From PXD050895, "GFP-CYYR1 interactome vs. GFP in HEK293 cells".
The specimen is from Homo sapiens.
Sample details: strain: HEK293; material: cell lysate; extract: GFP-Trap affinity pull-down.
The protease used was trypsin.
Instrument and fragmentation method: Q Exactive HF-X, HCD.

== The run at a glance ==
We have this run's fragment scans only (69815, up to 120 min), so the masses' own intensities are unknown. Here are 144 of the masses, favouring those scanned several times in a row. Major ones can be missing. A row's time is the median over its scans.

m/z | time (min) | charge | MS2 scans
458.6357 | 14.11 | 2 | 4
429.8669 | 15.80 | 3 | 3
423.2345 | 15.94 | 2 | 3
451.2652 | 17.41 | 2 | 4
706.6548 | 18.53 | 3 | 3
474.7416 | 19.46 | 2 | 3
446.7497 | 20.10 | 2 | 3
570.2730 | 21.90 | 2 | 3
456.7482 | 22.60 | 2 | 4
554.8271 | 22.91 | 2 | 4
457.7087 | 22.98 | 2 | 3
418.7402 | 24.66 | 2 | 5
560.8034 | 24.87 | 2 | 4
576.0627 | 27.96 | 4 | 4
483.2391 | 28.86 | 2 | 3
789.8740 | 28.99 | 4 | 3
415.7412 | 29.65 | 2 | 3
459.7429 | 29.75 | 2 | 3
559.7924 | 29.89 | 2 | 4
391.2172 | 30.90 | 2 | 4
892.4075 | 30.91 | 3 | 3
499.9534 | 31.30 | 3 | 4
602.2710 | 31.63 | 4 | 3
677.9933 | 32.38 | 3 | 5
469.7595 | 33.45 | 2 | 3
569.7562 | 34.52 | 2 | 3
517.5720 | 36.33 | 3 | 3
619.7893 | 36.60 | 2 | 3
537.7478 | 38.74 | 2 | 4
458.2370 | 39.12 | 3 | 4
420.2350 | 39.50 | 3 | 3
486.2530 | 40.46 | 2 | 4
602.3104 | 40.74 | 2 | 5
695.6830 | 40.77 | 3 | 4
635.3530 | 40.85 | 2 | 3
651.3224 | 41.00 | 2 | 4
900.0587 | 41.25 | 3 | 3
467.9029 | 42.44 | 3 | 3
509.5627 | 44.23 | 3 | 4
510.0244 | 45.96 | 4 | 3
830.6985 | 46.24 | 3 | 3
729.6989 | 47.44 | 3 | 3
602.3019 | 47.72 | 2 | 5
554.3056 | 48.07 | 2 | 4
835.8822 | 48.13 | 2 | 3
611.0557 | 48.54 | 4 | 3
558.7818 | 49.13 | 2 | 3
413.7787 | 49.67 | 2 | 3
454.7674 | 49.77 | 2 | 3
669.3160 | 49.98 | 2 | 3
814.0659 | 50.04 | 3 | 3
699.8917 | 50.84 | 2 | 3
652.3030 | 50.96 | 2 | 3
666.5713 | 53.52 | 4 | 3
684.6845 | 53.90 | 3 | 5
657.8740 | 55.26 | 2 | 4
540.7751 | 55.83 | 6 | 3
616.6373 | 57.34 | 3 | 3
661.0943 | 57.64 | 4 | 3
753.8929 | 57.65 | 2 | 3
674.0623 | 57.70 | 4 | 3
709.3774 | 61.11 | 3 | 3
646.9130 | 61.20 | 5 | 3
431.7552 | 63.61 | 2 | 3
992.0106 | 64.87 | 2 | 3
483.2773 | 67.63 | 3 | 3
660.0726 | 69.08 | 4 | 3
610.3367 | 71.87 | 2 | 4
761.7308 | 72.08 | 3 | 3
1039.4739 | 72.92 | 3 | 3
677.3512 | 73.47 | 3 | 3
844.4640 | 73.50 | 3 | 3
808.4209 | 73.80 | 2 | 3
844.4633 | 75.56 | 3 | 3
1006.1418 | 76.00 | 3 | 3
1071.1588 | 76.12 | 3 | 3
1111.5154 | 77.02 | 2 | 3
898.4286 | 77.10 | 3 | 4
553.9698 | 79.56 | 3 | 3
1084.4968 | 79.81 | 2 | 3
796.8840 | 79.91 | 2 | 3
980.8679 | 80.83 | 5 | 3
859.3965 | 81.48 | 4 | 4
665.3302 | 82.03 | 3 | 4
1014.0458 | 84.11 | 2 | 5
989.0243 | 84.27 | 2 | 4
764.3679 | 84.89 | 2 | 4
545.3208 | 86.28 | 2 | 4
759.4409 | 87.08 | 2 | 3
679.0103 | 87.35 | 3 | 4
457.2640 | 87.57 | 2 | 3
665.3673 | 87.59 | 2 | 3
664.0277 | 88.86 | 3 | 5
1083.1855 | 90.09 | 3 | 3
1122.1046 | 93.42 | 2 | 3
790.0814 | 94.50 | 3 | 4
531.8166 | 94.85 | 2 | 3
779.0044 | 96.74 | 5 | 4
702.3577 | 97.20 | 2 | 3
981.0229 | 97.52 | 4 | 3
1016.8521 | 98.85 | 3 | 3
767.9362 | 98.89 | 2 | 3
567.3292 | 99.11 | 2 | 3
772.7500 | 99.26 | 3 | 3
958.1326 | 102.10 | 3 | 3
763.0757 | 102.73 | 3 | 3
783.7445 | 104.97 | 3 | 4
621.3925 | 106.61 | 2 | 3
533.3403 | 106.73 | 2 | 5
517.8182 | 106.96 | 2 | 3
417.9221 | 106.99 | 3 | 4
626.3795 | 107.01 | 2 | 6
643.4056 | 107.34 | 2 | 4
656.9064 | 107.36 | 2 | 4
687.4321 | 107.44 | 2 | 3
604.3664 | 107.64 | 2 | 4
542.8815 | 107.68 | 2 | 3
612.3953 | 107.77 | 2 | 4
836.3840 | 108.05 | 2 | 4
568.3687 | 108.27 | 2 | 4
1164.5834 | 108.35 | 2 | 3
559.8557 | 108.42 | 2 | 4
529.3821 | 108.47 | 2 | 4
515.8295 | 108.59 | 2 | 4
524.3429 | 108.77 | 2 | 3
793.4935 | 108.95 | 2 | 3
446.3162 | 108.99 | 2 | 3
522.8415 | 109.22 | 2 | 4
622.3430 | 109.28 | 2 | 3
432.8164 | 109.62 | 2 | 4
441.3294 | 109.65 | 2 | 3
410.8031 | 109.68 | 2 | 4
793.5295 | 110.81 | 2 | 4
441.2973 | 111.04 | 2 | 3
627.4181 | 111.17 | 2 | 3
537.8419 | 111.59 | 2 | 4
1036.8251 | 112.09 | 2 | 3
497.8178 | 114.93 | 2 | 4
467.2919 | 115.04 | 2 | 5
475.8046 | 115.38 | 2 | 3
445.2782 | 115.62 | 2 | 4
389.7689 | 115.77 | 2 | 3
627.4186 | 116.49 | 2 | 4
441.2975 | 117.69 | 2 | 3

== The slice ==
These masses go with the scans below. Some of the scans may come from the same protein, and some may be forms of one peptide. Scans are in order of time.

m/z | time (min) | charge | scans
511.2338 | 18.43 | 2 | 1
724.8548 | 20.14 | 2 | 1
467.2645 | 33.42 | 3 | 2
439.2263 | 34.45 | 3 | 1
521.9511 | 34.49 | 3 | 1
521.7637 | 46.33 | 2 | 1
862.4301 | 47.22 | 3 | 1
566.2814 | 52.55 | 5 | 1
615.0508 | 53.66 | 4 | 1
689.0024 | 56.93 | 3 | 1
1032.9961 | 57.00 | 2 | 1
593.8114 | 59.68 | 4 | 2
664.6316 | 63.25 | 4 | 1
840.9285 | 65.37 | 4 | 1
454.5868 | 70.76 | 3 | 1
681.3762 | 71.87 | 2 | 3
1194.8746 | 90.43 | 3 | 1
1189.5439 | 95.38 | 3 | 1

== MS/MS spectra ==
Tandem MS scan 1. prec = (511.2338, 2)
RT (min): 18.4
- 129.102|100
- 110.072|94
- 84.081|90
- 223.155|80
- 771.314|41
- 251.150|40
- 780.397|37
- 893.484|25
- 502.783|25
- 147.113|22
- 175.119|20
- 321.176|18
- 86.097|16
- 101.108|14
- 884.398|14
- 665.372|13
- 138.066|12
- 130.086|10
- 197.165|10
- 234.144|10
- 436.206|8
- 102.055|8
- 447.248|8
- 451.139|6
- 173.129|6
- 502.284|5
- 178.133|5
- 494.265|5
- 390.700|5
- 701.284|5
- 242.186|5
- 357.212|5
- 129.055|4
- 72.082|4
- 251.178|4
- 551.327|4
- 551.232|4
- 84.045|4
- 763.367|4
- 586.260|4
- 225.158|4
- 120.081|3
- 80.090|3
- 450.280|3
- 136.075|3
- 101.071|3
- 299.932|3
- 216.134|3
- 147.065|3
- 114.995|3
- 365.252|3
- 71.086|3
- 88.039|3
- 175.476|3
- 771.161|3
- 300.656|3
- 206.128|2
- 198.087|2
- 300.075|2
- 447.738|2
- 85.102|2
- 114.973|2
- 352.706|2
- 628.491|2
Best candidate: HIGYDDSSK (very strong)
What each peak is: 84.08 -> K-NH3 immonium; 86.10 -> L/I immonium; 88.04 -> D immonium; 101.11 -> K immonium; 110.07 -> H immonium; 129.10 -> y1-H2O; 130.09 -> y1-NH3; 136.08 -> Y immonium; 147.11 -> y1; 216.13 -> y2-H2O; 223.16 -> a2; 234.14 -> y2; 251.15 -> b2; 321.18 -> y3; 436.21 -> y4; 551.23 -> y5; 586.26 -> b5; 701.28 -> b6; 771.31 -> y7; 884.40 -> y8
Probably co-isolated: KLDNTKFR, charge 2, m/z 511.29; its peaks: 175.12 -> y1; 242.19 -> b2; 357.21 -> b3; 450.28 -> y3; 551.33 -> y4; 665.37 -> y5; 780.40 -> y6; 893.48 -> y7

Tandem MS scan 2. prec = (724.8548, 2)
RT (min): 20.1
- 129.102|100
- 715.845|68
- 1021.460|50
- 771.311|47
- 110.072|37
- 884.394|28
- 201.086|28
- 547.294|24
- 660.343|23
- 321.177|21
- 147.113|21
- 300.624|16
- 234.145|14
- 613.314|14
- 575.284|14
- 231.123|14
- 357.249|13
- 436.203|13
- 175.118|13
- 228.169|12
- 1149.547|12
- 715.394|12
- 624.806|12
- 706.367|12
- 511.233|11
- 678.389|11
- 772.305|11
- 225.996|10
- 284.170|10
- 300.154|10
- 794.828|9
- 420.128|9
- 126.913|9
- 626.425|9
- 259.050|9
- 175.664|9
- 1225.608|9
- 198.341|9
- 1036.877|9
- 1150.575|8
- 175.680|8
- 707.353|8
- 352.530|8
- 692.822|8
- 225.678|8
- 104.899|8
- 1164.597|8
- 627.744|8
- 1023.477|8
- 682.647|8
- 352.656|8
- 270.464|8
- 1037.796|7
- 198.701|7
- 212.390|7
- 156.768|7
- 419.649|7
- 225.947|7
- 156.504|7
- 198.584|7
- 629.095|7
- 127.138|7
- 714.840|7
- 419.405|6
Against scan 1, the neutral mass is about 427.24 Da heavier. Recurring here: that scan's y1, y2, y3, y4, y7 and y8. Moved by the same mass: scan 1's b2 to 678.39 (b6 here).
Best candidate: EAVKHIGYDDSSK (very strong)
What each peak is: 110.07 -> H immonium; 129.10 -> y1-H2O; 147.11 -> y1; 201.09 -> b2; 228.17 -> VK internal; 234.15 -> y2; 300.15 -> b3; 321.18 -> y3; 436.20 -> y4; 511.23 -> y9^2+; 547.29 -> b5-H2O; 575.28 -> y10^2+; 624.81 -> y11^2+; 660.34 -> y12^2+; 678.39 -> b6; 715.85 -> precursor-H2O^2+; 771.31 -> y7; 884.39 -> y8; 1021.46 -> y9; 1149.55 -> y10

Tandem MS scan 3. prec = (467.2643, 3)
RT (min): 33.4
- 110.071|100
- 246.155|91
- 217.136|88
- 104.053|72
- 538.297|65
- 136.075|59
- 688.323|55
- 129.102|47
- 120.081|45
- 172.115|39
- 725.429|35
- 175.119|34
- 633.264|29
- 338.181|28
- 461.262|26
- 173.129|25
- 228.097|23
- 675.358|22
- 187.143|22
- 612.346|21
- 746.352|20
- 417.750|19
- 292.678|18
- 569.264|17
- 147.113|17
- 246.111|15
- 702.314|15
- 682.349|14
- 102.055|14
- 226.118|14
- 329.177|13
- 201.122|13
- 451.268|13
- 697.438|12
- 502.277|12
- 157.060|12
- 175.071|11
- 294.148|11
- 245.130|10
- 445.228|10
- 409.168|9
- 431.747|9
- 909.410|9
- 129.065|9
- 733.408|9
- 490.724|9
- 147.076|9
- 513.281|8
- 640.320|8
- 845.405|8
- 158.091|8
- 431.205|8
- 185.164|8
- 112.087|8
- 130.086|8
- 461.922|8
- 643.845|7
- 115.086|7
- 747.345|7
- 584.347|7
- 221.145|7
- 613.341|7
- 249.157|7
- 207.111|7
Best candidate: INREVLHSYLR (very strong)
What each peak is: 102.06 -> E immonium; 110.07 -> H immonium; 112.09 -> R-NH3 immonium; 136.08 -> Y immonium; 158.09 -> y1-NH3; 175.12 -> y1; 329.18 -> y5-H2O^2+; 338.18 -> y5^2+; 431.75 -> b7^2+; 451.27 -> y3; 461.26 -> precursor-H2O^3+; 513.28 -> b4; 538.30 -> y4; 584.35 -> a5; 612.35 -> b5; 613.34 -> b10^2+; 643.85 -> y10^2+; 675.36 -> y5; 697.44 -> a6; 725.43 -> b6
Probably co-isolated: MLSSAYISDHM(+15.99)K, charge 3, m/z 466.88; its peaks: 147.11 -> y1; 245.13 -> b2; 294.15 -> y2; 431.21 -> y3; 633.26 -> y5; 746.35 -> y6; 909.41 -> y7

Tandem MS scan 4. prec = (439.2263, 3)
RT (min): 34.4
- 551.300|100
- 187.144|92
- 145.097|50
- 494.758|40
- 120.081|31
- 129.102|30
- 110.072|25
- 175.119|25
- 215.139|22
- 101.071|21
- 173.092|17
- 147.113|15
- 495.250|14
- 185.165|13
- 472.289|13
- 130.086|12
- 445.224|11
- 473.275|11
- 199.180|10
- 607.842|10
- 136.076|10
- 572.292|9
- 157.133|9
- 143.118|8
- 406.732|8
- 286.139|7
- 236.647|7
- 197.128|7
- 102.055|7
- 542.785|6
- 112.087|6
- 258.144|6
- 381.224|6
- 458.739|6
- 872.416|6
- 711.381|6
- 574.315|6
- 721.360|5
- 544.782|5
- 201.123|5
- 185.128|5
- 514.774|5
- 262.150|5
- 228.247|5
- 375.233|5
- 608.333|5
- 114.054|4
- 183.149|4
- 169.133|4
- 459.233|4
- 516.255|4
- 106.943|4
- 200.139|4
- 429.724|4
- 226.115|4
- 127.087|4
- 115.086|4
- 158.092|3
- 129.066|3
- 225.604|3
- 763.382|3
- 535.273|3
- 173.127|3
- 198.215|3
Best candidate: TADGLFHTPTQK (very strong)
What each peak is: 101.07 -> Q immonium; 110.07 -> H immonium; 120.08 -> F immonium; 129.10 -> y1-H2O; 130.09 -> y1-NH3; 145.10 -> a2; 147.11 -> y1; 173.09 -> b2; 258.14 -> y2-NH3; 286.14 -> DGL internal; 429.72 -> y7^2+; 473.28 -> y4; 514.77 -> y9^2+; 572.29 -> y10^2+; 574.32 -> y5; 711.38 -> y6

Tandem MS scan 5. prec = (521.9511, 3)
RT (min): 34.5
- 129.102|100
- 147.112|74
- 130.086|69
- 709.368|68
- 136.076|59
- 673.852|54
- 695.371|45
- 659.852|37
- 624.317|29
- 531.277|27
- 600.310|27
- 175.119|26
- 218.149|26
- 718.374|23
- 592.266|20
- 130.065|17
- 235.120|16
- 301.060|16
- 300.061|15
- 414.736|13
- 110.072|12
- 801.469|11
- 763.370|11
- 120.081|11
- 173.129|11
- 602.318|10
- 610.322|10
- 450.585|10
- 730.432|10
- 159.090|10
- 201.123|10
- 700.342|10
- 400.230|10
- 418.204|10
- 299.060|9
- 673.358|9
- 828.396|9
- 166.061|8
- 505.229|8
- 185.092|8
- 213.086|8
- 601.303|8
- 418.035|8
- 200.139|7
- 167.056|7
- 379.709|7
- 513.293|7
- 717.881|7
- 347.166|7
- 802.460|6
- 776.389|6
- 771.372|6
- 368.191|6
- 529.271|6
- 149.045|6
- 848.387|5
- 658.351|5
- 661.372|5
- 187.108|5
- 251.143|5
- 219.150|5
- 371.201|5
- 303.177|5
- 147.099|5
Best candidate: VDRSAAYAARWVAK (very strong)
What each peak is: 129.10 -> y1-H2O; 130.09 -> y1-NH3; 136.08 -> Y immonium; 147.11 -> y1; 159.09 -> W immonium; 187.11 -> a2; 200.14 -> y2-H2O; 201.12 -> y2-NH3; 218.15 -> y2; 219.15 -> y2 isotope; 371.20 -> b3; 450.59 -> y12^3+; 513.29 -> ARWV internal; 529.27 -> b5; 531.28 -> b10^2+; 600.31 -> b6; 624.32 -> b11^2+; 673.85 -> b12^2+; 709.37 -> b13^2+; 730.43 -> y6; 763.37 -> b7; 801.47 -> y7

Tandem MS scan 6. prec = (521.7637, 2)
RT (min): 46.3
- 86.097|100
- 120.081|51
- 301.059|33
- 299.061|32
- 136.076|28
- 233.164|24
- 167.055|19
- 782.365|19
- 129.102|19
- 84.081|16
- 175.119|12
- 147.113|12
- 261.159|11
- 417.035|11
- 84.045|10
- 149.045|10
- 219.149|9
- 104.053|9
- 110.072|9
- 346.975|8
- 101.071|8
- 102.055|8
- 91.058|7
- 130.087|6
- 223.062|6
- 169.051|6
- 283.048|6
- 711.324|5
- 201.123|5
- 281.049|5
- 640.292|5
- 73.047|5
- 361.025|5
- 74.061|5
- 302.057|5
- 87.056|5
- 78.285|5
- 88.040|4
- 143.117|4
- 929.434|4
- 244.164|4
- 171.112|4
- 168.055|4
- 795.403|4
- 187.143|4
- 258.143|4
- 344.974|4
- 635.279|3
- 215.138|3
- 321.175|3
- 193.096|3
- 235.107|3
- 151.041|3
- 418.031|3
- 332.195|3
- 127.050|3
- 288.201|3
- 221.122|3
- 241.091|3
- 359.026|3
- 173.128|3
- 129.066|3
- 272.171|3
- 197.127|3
Best candidate: IFAAGFDSSK (very strong)
What each peak is: 84.08 -> K-NH3 immonium; 86.10 -> L/I immonium; 88.04 -> D immonium; 120.08 -> F immonium; 129.10 -> y1-H2O; 130.09 -> y1-NH3; 147.11 -> y1; 233.16 -> a2; 261.16 -> b2; 321.18 -> y3; 332.20 -> b3; 640.29 -> y6; 711.32 -> y7; 782.37 -> y8; 929.43 -> y9

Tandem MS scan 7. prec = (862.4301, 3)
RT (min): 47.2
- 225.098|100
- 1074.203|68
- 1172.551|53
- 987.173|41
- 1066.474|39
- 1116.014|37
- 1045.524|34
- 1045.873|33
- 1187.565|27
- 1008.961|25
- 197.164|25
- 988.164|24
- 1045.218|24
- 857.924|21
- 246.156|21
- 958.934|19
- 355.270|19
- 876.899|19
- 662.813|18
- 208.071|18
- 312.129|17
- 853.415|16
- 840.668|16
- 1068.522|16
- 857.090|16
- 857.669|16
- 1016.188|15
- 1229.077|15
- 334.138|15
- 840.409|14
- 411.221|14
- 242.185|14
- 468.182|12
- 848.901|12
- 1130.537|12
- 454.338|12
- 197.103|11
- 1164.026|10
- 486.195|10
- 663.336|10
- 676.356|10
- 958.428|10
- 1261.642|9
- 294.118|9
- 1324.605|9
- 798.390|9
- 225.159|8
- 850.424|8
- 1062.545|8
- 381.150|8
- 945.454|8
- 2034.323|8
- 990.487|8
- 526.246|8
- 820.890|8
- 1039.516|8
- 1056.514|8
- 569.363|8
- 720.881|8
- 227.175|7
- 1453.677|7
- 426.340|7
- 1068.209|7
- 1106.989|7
Best candidate: KIIVDTYGGWGAHGGGAFSGKDYTK (very strong)
What each peak is: 225.16 -> b2-NH3; 242.19 -> b2; 355.27 -> b3; 411.22 -> y3; 426.34 -> a4; 454.34 -> b4; 526.25 -> y4; 569.36 -> b5; 662.81 -> y13^2+; 798.39 -> y7; 876.90 -> y18^2+; 945.45 -> y8; 958.43 -> y19^2+; 958.93 -> y19^2+ isotope; 1008.96 -> y20^2+; 1056.51 -> y10-NH3; 1066.47 -> y21^2+; 1106.99 -> y22-H2O^2+; 1116.01 -> y22^2+; 1130.54 -> y11; 1164.03 -> y23-NH3^2+; 1172.55 -> y23^2+; 1187.57 -> y12; 1229.08 -> y24^2+; 1261.64 -> b12; 1324.61 -> y13

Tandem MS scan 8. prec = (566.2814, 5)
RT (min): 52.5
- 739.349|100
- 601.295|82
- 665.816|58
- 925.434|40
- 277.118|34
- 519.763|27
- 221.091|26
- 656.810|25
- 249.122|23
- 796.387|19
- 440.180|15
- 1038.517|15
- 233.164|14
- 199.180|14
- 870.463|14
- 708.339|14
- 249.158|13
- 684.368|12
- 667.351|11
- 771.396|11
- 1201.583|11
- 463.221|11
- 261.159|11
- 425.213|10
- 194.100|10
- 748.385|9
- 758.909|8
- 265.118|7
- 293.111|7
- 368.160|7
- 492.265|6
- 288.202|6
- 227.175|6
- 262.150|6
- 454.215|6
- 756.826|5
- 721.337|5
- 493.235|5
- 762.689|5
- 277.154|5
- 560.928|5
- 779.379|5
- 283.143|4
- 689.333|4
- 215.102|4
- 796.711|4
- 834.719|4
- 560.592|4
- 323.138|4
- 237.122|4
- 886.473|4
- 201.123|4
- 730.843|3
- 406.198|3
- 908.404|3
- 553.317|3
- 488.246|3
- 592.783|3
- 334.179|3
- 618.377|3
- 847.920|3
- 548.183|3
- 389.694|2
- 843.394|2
Best candidate: IIVDTYGGWGAHGGGAFSGKDYTKVDR (strong)
What each peak is: 199.18 -> a2; 227.18 -> b2; 689.33 -> y20^3+; 708.34 -> y21^3+; 721.34 -> b15^2+; 762.69 -> y22^3+; 779.38 -> y15^2+; 796.39 -> y23^3+; 834.72 -> y24^3+; 847.92 -> y16^2+
Probably co-isolated: GYFEYIEENKYSR, charge 3, m/z 566.60; its peaks: 221.09 -> b2; 262.15 -> y2; 368.16 -> b3; 425.21 -> y3; 667.35 -> y5; 925.43 -> y7; 1038.52 -> y8; 1201.58 -> y9

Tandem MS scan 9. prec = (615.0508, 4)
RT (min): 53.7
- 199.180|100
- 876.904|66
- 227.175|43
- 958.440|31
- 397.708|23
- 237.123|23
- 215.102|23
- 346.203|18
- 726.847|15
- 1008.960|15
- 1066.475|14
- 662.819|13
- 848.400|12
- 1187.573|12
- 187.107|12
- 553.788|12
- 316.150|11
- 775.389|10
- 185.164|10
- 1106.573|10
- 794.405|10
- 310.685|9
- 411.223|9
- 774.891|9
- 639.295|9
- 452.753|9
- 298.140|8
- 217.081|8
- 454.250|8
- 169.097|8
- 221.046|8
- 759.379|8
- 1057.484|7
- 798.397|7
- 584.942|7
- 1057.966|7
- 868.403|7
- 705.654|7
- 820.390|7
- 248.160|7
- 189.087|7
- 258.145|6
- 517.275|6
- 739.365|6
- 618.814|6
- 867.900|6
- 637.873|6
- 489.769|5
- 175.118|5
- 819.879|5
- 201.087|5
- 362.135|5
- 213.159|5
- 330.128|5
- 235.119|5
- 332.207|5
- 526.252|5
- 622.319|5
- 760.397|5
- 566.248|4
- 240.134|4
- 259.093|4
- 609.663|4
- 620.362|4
Relative to scan 7, this peptide measures about 128.09 Da lighter. The peaks in common include that scan's y4, y7, y12, y13^2+, y18^2+, y19^2+, y20^2+ and y21^2+. Shifted by that mass: scan 7's b3 to 227.18 (b2 here).
Best candidate: IIVDTYGGWGAHGGGAFSGKDYTK (very strong)
What each peak is: 185.16 -> IV-CO internal; 187.11 -> VD-CO internal; 189.09 -> DT-CO internal; 199.18 -> a2; 213.16 -> IV internal; 215.10 -> VD internal; 217.08 -> DT internal; 227.18 -> b2; 248.16 -> y2; 298.14 -> VDT-H2O internal; 316.15 -> VDT internal; 411.22 -> y3; 526.25 -> y4; 584.94 -> y18^3+; 639.30 -> y19^3+; 662.82 -> y13^2+; 726.85 -> y15^2+; 798.40 -> y7; 819.88 -> y16^2+; 848.40 -> y17^2+; 867.90 -> y18-H2O^2+; 868.40 -> y18-NH3^2+; 876.90 -> y18^2+; 958.44 -> y19^2+; 1008.96 -> y20^2+; 1057.48 -> y21-H2O^2+; 1057.97 -> y21-NH3^2+; 1066.48 -> y21^2+; 1187.57 -> y12
Probably co-isolated: HRLVNACLAEELPHIHAFEQK, charge 4, m/z 614.57; its peaks: 620.36 -> b5; 622.32 -> y5; 759.38 -> y6; 794.41 -> b7; 1106.57 -> y9

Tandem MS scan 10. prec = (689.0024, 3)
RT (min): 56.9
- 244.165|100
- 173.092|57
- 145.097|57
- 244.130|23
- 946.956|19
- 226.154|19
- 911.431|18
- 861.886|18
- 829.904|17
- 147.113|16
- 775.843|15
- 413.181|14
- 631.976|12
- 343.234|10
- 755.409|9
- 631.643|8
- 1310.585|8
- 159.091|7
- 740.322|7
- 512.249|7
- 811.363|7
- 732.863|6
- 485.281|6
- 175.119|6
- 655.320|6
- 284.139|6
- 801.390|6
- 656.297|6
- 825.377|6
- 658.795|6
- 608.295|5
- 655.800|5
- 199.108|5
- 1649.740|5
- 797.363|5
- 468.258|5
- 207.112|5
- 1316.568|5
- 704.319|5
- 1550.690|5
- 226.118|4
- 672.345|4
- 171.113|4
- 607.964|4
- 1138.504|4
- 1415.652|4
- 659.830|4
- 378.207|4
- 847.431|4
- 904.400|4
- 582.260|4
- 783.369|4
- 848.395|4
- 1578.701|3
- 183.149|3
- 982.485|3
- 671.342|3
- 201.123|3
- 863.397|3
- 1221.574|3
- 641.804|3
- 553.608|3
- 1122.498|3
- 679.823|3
Best candidate: TAAYGHFGRDSFPWEVPK (very strong)
What each peak is: 145.10 -> a2; 147.11 -> y1; 159.09 -> W immonium; 173.09 -> b2; 226.12 -> b3-H2O; 226.15 -> y2-H2O; 244.13 -> b3; 244.17 -> y2; 284.14 -> PW internal; 343.23 -> y3; 378.21 -> y6^2+; 413.18 -> PWE internal; 512.25 -> PWEV internal; 582.26 -> b11^2+; 607.96 -> y15^3+; 608.30 -> y15^3+ isotope; 631.64 -> y16^3+; 631.98 -> y16^3+ isotope; 655.32 -> y17^3+; 655.80 -> b12^2+; 656.30 -> b12^2+ isotope; 704.32 -> b13^2+; 732.86 -> y12^2+; 755.41 -> y6; 797.36 -> b14^2+; 801.39 -> y13^2+; 829.90 -> y14^2+; 861.89 -> b15^2+; 911.43 -> b16^2+; 946.96 -> y16^2+; 982.49 -> y17^2+; 1310.59 -> b12

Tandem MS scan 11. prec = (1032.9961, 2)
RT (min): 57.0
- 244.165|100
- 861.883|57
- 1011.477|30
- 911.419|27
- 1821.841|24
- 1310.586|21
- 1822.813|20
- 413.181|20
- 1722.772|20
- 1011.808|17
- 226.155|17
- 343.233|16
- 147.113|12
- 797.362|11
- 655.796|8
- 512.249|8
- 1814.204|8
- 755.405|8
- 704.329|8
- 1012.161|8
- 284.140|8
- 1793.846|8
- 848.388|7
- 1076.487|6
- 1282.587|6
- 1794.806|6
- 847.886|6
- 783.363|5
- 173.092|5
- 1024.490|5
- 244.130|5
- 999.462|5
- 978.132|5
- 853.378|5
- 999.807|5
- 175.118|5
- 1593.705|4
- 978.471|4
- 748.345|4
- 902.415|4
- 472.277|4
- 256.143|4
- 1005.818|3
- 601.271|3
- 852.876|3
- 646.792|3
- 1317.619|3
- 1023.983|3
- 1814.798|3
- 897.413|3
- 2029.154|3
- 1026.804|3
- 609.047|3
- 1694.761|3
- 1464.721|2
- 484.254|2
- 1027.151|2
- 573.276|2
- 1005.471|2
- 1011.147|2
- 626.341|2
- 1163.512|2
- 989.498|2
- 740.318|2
Same neutral mass as scan 10, at another charge and at about the same time. Recurring here: that scan's b13^2+, b14^2+, b15^2+, b16^2+, y1, y2, y3 and y6.
Best candidate: TAAYGHFGRDSFPWEVPK (very strong)
What each peak is: 147.11 -> y1; 173.09 -> b2; 226.16 -> y2-H2O; 244.13 -> b3; 244.17 -> y2; 256.14 -> PW-CO internal; 284.14 -> PW internal; 343.23 -> y3; 413.18 -> PWE internal; 472.28 -> y4; 512.25 -> PWEV internal; 573.28 -> a6; 601.27 -> b6; 646.79 -> b12-H2O^2+; 655.80 -> b12^2+; 704.33 -> b13^2+; 748.35 -> b7; 755.41 -> y6; 797.36 -> b14^2+; 852.88 -> b15-H2O^2+; 853.38 -> b15-NH3^2+; 861.88 -> b15^2+; 902.42 -> b16-H2O^2+; 911.42 -> b16^2+; 989.50 -> y8; 1023.98 -> precursor-H2O^2+; 1024.49 -> precursor-NH3^2+; 1076.49 -> b10; 1163.51 -> b11; 1282.59 -> a12; 1310.59 -> b12; 1464.72 -> y12; 1593.71 -> b14; 1694.76 -> a15; 1722.77 -> b15; 1821.84 -> b16

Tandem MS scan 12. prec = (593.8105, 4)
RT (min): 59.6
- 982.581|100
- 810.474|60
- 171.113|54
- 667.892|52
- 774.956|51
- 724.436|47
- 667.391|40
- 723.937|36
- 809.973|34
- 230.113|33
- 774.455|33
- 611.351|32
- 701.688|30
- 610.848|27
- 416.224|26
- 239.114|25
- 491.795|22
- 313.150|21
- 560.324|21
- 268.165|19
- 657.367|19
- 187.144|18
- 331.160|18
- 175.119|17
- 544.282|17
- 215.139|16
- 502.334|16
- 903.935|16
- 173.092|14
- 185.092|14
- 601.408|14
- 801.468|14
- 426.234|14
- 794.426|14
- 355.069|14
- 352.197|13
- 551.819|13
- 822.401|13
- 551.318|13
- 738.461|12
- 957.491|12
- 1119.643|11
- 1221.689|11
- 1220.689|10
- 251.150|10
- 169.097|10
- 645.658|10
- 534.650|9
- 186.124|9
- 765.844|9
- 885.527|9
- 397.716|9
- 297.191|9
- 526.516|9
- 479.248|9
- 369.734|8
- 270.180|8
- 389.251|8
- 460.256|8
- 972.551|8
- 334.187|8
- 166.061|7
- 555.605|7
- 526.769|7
Best candidate: AVVPAKYLDEDTIYHLQPSGR (very strong)
What each peak is: 171.11 -> b2; 175.12 -> y1; 270.18 -> b3; 397.72 -> y7^2+; 416.22 -> y4; 479.25 -> y8^2+; 526.52 -> y18^4+; 526.77 -> y18^4+ isotope; 544.28 -> y5; 645.66 -> y16^3+; 657.37 -> y6; 701.69 -> y18^3+; 794.43 -> y7; 822.40 -> y14^2+; 903.94 -> y15^2+; 957.49 -> y8

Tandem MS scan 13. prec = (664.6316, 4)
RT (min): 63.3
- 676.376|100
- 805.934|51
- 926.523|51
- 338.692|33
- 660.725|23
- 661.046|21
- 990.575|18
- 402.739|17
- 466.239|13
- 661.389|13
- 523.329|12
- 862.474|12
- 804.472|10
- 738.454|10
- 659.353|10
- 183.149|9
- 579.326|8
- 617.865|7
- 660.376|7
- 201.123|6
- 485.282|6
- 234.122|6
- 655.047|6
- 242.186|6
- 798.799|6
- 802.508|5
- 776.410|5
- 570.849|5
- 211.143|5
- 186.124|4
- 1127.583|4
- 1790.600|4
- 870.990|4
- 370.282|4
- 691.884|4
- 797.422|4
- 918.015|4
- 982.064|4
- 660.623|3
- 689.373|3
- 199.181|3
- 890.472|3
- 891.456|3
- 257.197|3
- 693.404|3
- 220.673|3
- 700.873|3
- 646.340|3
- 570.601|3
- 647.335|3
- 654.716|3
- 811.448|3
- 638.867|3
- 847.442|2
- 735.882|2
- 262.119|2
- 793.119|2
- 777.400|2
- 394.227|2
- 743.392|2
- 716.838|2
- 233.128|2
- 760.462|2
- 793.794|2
Best candidate: NFDLRPGVIVRDLDLKKPIYQR (very strong)
What each peak is: 183.15 -> PI-CO internal; 211.14 -> PI internal; 234.12 -> a2; 242.19 -> LK internal; 257.20 -> KK internal; 262.12 -> b2; 338.69 -> y5^2+; 370.28 -> LKK internal; 394.23 -> y6-NH3^2+; 402.74 -> y6^2+; 466.24 -> y3; 523.33 -> y8^2+; 570.60 -> y19^4+; 570.85 -> y19^4+ isotope; 579.33 -> y4; 646.34 -> b5; 659.35 -> y5-NH3; 660.38 -> precursor-NH3^4+; 660.62 -> precursor-NH3^4+ isotope; 660.73 -> b17^3+; 676.38 -> y5; 691.88 -> b12^2+; 743.39 -> b6; 760.46 -> y19^3+; 797.42 -> b14-NH3^2+; 798.80 -> y20^3+; 804.47 -> y6; 805.93 -> b14^2+; 862.47 -> b15^2+; 918.02 -> b16-NH3^2+; 926.52 -> b16^2+; 982.06 -> b17-NH3^2+; 990.58 -> b17^2+

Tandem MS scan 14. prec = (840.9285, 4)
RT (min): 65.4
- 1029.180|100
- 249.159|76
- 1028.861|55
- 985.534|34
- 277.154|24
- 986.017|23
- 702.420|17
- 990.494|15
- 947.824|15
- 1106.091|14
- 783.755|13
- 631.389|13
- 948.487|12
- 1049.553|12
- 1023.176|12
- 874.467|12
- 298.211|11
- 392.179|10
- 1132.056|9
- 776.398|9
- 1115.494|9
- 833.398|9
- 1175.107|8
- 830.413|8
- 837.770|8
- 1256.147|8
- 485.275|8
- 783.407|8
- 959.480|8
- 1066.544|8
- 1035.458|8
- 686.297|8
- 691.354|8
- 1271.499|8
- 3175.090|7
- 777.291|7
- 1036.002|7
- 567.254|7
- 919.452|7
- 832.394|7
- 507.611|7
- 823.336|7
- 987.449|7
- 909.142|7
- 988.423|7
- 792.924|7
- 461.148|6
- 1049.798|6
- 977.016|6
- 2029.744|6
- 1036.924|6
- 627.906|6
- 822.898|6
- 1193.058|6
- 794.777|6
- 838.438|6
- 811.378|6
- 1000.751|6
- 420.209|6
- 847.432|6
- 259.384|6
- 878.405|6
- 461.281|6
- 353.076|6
Best candidate: YLDEDTIYHLQPSGRFVIGGPQGDAGLTGRK (strong)
What each peak is: 249.16 -> a2; 277.15 -> b2; 392.18 -> b3; 461.15 -> DEDT internal; 461.28 -> y4; 631.39 -> y6; 702.42 -> y7; 783.41 -> y23^3+; 837.77 -> y24^3+; 874.47 -> y9; 909.14 -> y26^3+; 977.02 -> y20-NH3^2+; 985.53 -> y20^2+; 990.49 -> y28^3+; 1028.86 -> y29^3+; 1049.55 -> y21^2+; 1066.54 -> y30^3+; 1106.09 -> y22^2+; 1256.15 -> y24^2+

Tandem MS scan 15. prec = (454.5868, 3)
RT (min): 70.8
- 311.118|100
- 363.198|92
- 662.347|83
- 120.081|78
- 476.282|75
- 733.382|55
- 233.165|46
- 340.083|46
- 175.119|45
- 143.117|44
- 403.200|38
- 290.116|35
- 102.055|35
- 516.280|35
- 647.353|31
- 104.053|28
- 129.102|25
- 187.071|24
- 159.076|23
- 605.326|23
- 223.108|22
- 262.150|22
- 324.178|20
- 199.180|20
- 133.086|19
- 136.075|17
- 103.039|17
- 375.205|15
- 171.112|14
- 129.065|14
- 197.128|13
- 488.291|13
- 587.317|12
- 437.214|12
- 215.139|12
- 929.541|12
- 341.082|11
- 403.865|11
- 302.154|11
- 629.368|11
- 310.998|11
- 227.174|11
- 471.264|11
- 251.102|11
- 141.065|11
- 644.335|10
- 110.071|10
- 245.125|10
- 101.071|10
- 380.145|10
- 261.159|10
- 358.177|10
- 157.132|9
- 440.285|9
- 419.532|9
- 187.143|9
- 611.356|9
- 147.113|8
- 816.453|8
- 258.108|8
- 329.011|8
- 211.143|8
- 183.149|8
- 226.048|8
Best candidate: TGMILLAGEITSR (very strong)
What each peak is: 101.07 -> AG-CO internal; 102.06 -> E immonium; 104.05 -> M immonium; 129.07 -> AG internal; 141.07 -> b2-H2O; 159.08 -> b2; 175.12 -> y1; 187.07 -> GE internal; 187.14 -> IT-CO internal; 197.13 -> IT-H2O internal; 199.18 -> IL-CO internal; 215.14 -> IT internal; 227.17 -> IL internal; 245.13 -> y2-NH3; 258.11 -> AGE internal; 262.15 -> y2; 290.12 -> b3; 302.15 -> GMI internal; 363.20 -> y3; 375.21 -> a4; 403.20 -> b4; 476.28 -> y4; 488.29 -> a5; 516.28 -> b5; 587.32 -> y5-H2O; 605.33 -> y5; 611.36 -> b6-H2O; 629.37 -> b6; 644.34 -> y6-H2O; 662.35 -> y6; 733.38 -> y7

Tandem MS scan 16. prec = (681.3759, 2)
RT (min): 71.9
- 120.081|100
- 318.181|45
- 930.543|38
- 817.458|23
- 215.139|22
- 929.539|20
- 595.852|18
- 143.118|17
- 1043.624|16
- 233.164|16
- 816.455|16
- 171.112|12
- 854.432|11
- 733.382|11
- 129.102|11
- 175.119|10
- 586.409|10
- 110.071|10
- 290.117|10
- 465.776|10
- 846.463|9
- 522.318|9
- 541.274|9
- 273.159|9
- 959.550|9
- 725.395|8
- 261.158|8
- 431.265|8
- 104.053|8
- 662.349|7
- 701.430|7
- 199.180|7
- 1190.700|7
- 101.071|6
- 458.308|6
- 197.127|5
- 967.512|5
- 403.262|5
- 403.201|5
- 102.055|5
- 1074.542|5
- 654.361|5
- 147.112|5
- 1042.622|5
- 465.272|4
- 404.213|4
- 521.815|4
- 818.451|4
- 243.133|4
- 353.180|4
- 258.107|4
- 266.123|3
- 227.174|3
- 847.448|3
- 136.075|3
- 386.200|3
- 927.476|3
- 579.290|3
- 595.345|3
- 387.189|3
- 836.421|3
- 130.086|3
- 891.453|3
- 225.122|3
The same neutral mass as scan 15, in a different charge state. Shared peaks include scan 15's b3, b4, y1, y6 and y7.
Best candidate: TGMILLAGEITSR (strong)
What each peak is: 102.06 -> E immonium; 104.05 -> M immonium; 175.12 -> y1; 290.12 -> b3; 403.20 -> b4; 662.35 -> y6; 733.38 -> y7; 846.46 -> y8; 959.55 -> y9
Probably co-isolated: EIQEKLDAFIEALHQEK, charge 3, m/z 681.02; its peaks: 147.11 -> y1; 243.13 -> b2; 404.21 -> y3; 541.27 -> y4; 654.36 -> y5; 725.40 -> y6; 854.43 -> y7; 927.48 -> b8; 1074.54 -> b9

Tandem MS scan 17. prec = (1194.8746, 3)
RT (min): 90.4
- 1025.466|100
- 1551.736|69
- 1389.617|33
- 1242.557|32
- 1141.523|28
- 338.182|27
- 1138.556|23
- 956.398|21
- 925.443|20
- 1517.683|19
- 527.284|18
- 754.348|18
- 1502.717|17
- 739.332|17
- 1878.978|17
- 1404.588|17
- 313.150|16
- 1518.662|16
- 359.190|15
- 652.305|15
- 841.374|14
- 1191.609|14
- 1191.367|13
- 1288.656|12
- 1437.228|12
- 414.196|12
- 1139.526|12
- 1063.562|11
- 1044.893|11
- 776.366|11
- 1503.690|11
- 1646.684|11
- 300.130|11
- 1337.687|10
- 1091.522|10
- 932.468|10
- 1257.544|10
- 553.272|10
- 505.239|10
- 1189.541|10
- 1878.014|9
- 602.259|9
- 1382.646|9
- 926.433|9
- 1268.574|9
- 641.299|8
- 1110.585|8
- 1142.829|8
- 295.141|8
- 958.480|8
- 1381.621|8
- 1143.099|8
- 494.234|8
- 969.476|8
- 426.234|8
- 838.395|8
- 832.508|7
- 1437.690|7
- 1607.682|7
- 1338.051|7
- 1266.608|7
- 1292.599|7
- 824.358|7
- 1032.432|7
Best candidate: (+42.01)-M(+15.99)NGQLNGFHEAFIEEGTFLFTSESVGEGHPDK (strong)
What each peak is: 300.13 -> NGQ internal; 359.19 -> y3; 553.27 -> y5; 602.26 -> b5; 652.31 -> b6-CH4SO; 739.33 -> y7; 838.40 -> y8; 925.44 -> y9; 1032.43 -> b18-NH3^2+; 1141.52 -> y11; 1242.56 -> y12; 1257.54 -> b11; 1389.62 -> y13; 1404.59 -> b12; 1502.72 -> y14; 1517.68 -> b13

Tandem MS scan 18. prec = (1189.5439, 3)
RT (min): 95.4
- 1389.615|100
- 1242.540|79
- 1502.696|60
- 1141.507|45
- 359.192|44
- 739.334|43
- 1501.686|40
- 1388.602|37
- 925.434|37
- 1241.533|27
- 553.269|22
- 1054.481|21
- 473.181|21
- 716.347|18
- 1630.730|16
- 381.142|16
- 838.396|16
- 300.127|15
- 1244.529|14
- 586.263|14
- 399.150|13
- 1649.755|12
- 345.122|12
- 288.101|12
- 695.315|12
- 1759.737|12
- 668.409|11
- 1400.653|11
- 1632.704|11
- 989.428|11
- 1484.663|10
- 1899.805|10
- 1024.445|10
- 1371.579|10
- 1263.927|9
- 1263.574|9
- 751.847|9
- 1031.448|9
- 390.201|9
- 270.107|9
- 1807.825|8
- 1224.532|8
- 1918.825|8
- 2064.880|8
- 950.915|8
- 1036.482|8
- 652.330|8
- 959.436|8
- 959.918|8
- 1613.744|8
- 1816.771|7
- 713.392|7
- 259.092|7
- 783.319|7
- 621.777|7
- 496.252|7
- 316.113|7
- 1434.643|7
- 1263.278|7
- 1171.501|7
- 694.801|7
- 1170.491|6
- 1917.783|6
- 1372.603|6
Against scan 17, the neutral mass is about 15.99 Da lighter. Recurring here: that scan's y5, y7, y8, y9, y11, y12, y13 and y14. Moved by the same mass: that scan's b5 to 586.26, b11 to 1241.53, b12 to 1388.60, b13 to 1501.69.
Best candidate: (+42.01)-MNGQLNGFHEAFIEEGTFLFTSESVGEGHPDK (very strong)
What each peak is: 259.09 -> EE internal; 288.10 -> b2; 300.13 -> NGQ internal; 316.11 -> EEG internal; 345.12 -> b3; 359.19 -> y3; 390.20 -> FIE internal; 473.18 -> b4; 496.25 -> y4; 553.27 -> y5; 586.26 -> b5; 621.78 -> y12^2+; 694.80 -> b12^2+; 695.32 -> y13^2+; 739.33 -> y7; 751.85 -> y14^2+; 838.40 -> y8; 925.43 -> y9; 950.92 -> b17-NH3^2+; 959.44 -> b17^2+; 1024.45 -> b9-NH3; 1036.48 -> y10-H2O; 1054.48 -> y10; 1141.51 -> y11; 1170.49 -> b10; 1171.50 -> b10 isotope; 1224.53 -> b11-NH3; 1241.53 -> b11; 1242.54 -> y12; 1263.57 -> y23^2+; 1371.58 -> b12-NH3; 1372.60 -> y13-NH3; 1388.60 -> b12; 1389.62 -> y13; 1434.64 -> b26-NH3^2+; 1484.66 -> b13-NH3; 1501.69 -> b13; 1502.70 -> y14; 1630.73 -> b14; 1649.76 -> y15; 1807.83 -> y17; 1816.77 -> b16; 1899.81 -> b17-H2O; 2064.88 -> b18

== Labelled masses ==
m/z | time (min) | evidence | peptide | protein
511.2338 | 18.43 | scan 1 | HIGYDDSSK | MAT2A
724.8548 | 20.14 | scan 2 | EAVKHIGYDDSSK | MAT2A
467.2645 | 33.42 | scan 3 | INREVLHSYLR | PMPCA
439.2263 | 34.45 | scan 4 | TADGLFHTPTQK | PELI2
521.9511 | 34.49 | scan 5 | VDRSAAYAARWVAK | MAT2A (or a close relative)
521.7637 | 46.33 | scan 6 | IFAAGFDSSK | PELI2
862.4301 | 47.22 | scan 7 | KIIVDTYGGWGAHGGGAFSGKDYTK | MAT2A (or a close relative)
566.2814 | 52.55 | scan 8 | IIVDTYGGWGAHGGGAFSGKDYTKVDR | MAT2A (or a close relative)
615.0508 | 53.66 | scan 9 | IIVDTYGGWGAHGGGAFSGKDYTK | MAT2A (or a close relative)
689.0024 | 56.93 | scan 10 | TAAYGHFGRDSFPWEVPK | MAT2A
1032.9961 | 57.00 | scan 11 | TAAYGHFGRDSFPWEVPK | MAT2A
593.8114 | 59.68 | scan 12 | AVVPAKYLDEDTIYHLQPSGR | MAT2A
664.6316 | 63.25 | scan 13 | NFDLRPGVIVRDLDLKKPIYQR | MAT2A
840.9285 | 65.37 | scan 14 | YLDEDTIYHLQPSGRFVIGGPQGDAGLTGRK | MAT2A
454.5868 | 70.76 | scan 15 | TGMILLAGEITSR | MAT2A
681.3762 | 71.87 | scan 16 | TGMILLAGEITSR | MAT2A
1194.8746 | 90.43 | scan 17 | (+42.01)-M(+15.99)NGQLNGFHEAFIEEGTFLFTSESVGEGHPDK | MAT2A
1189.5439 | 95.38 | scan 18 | (+42.01)-MNGQLNGFHEAFIEEGTFLFTSESVGEGHPDK | MAT2A

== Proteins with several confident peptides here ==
- Scans 1, 2, 5, 7, 8, 9, 10, 11, 12, 13, 14, 15, 16, 17 and 18: 12 peptides of S-adenosylmethionine synthase isoform type-2 (MAT2A, P31153). These scans cover residues 1-32, 62-74, 85-97, 229-303 and 352-391 of its 395 residues. 4 of the peptides could also come from a close relative.
- Scans 4 and 6: 2 peptides of E3 ubiquitin-protein ligase pellino homolog 2 (PELI2, Q9HAT8). These scans cover residues 155-164 and 257-268 of its 420 residues.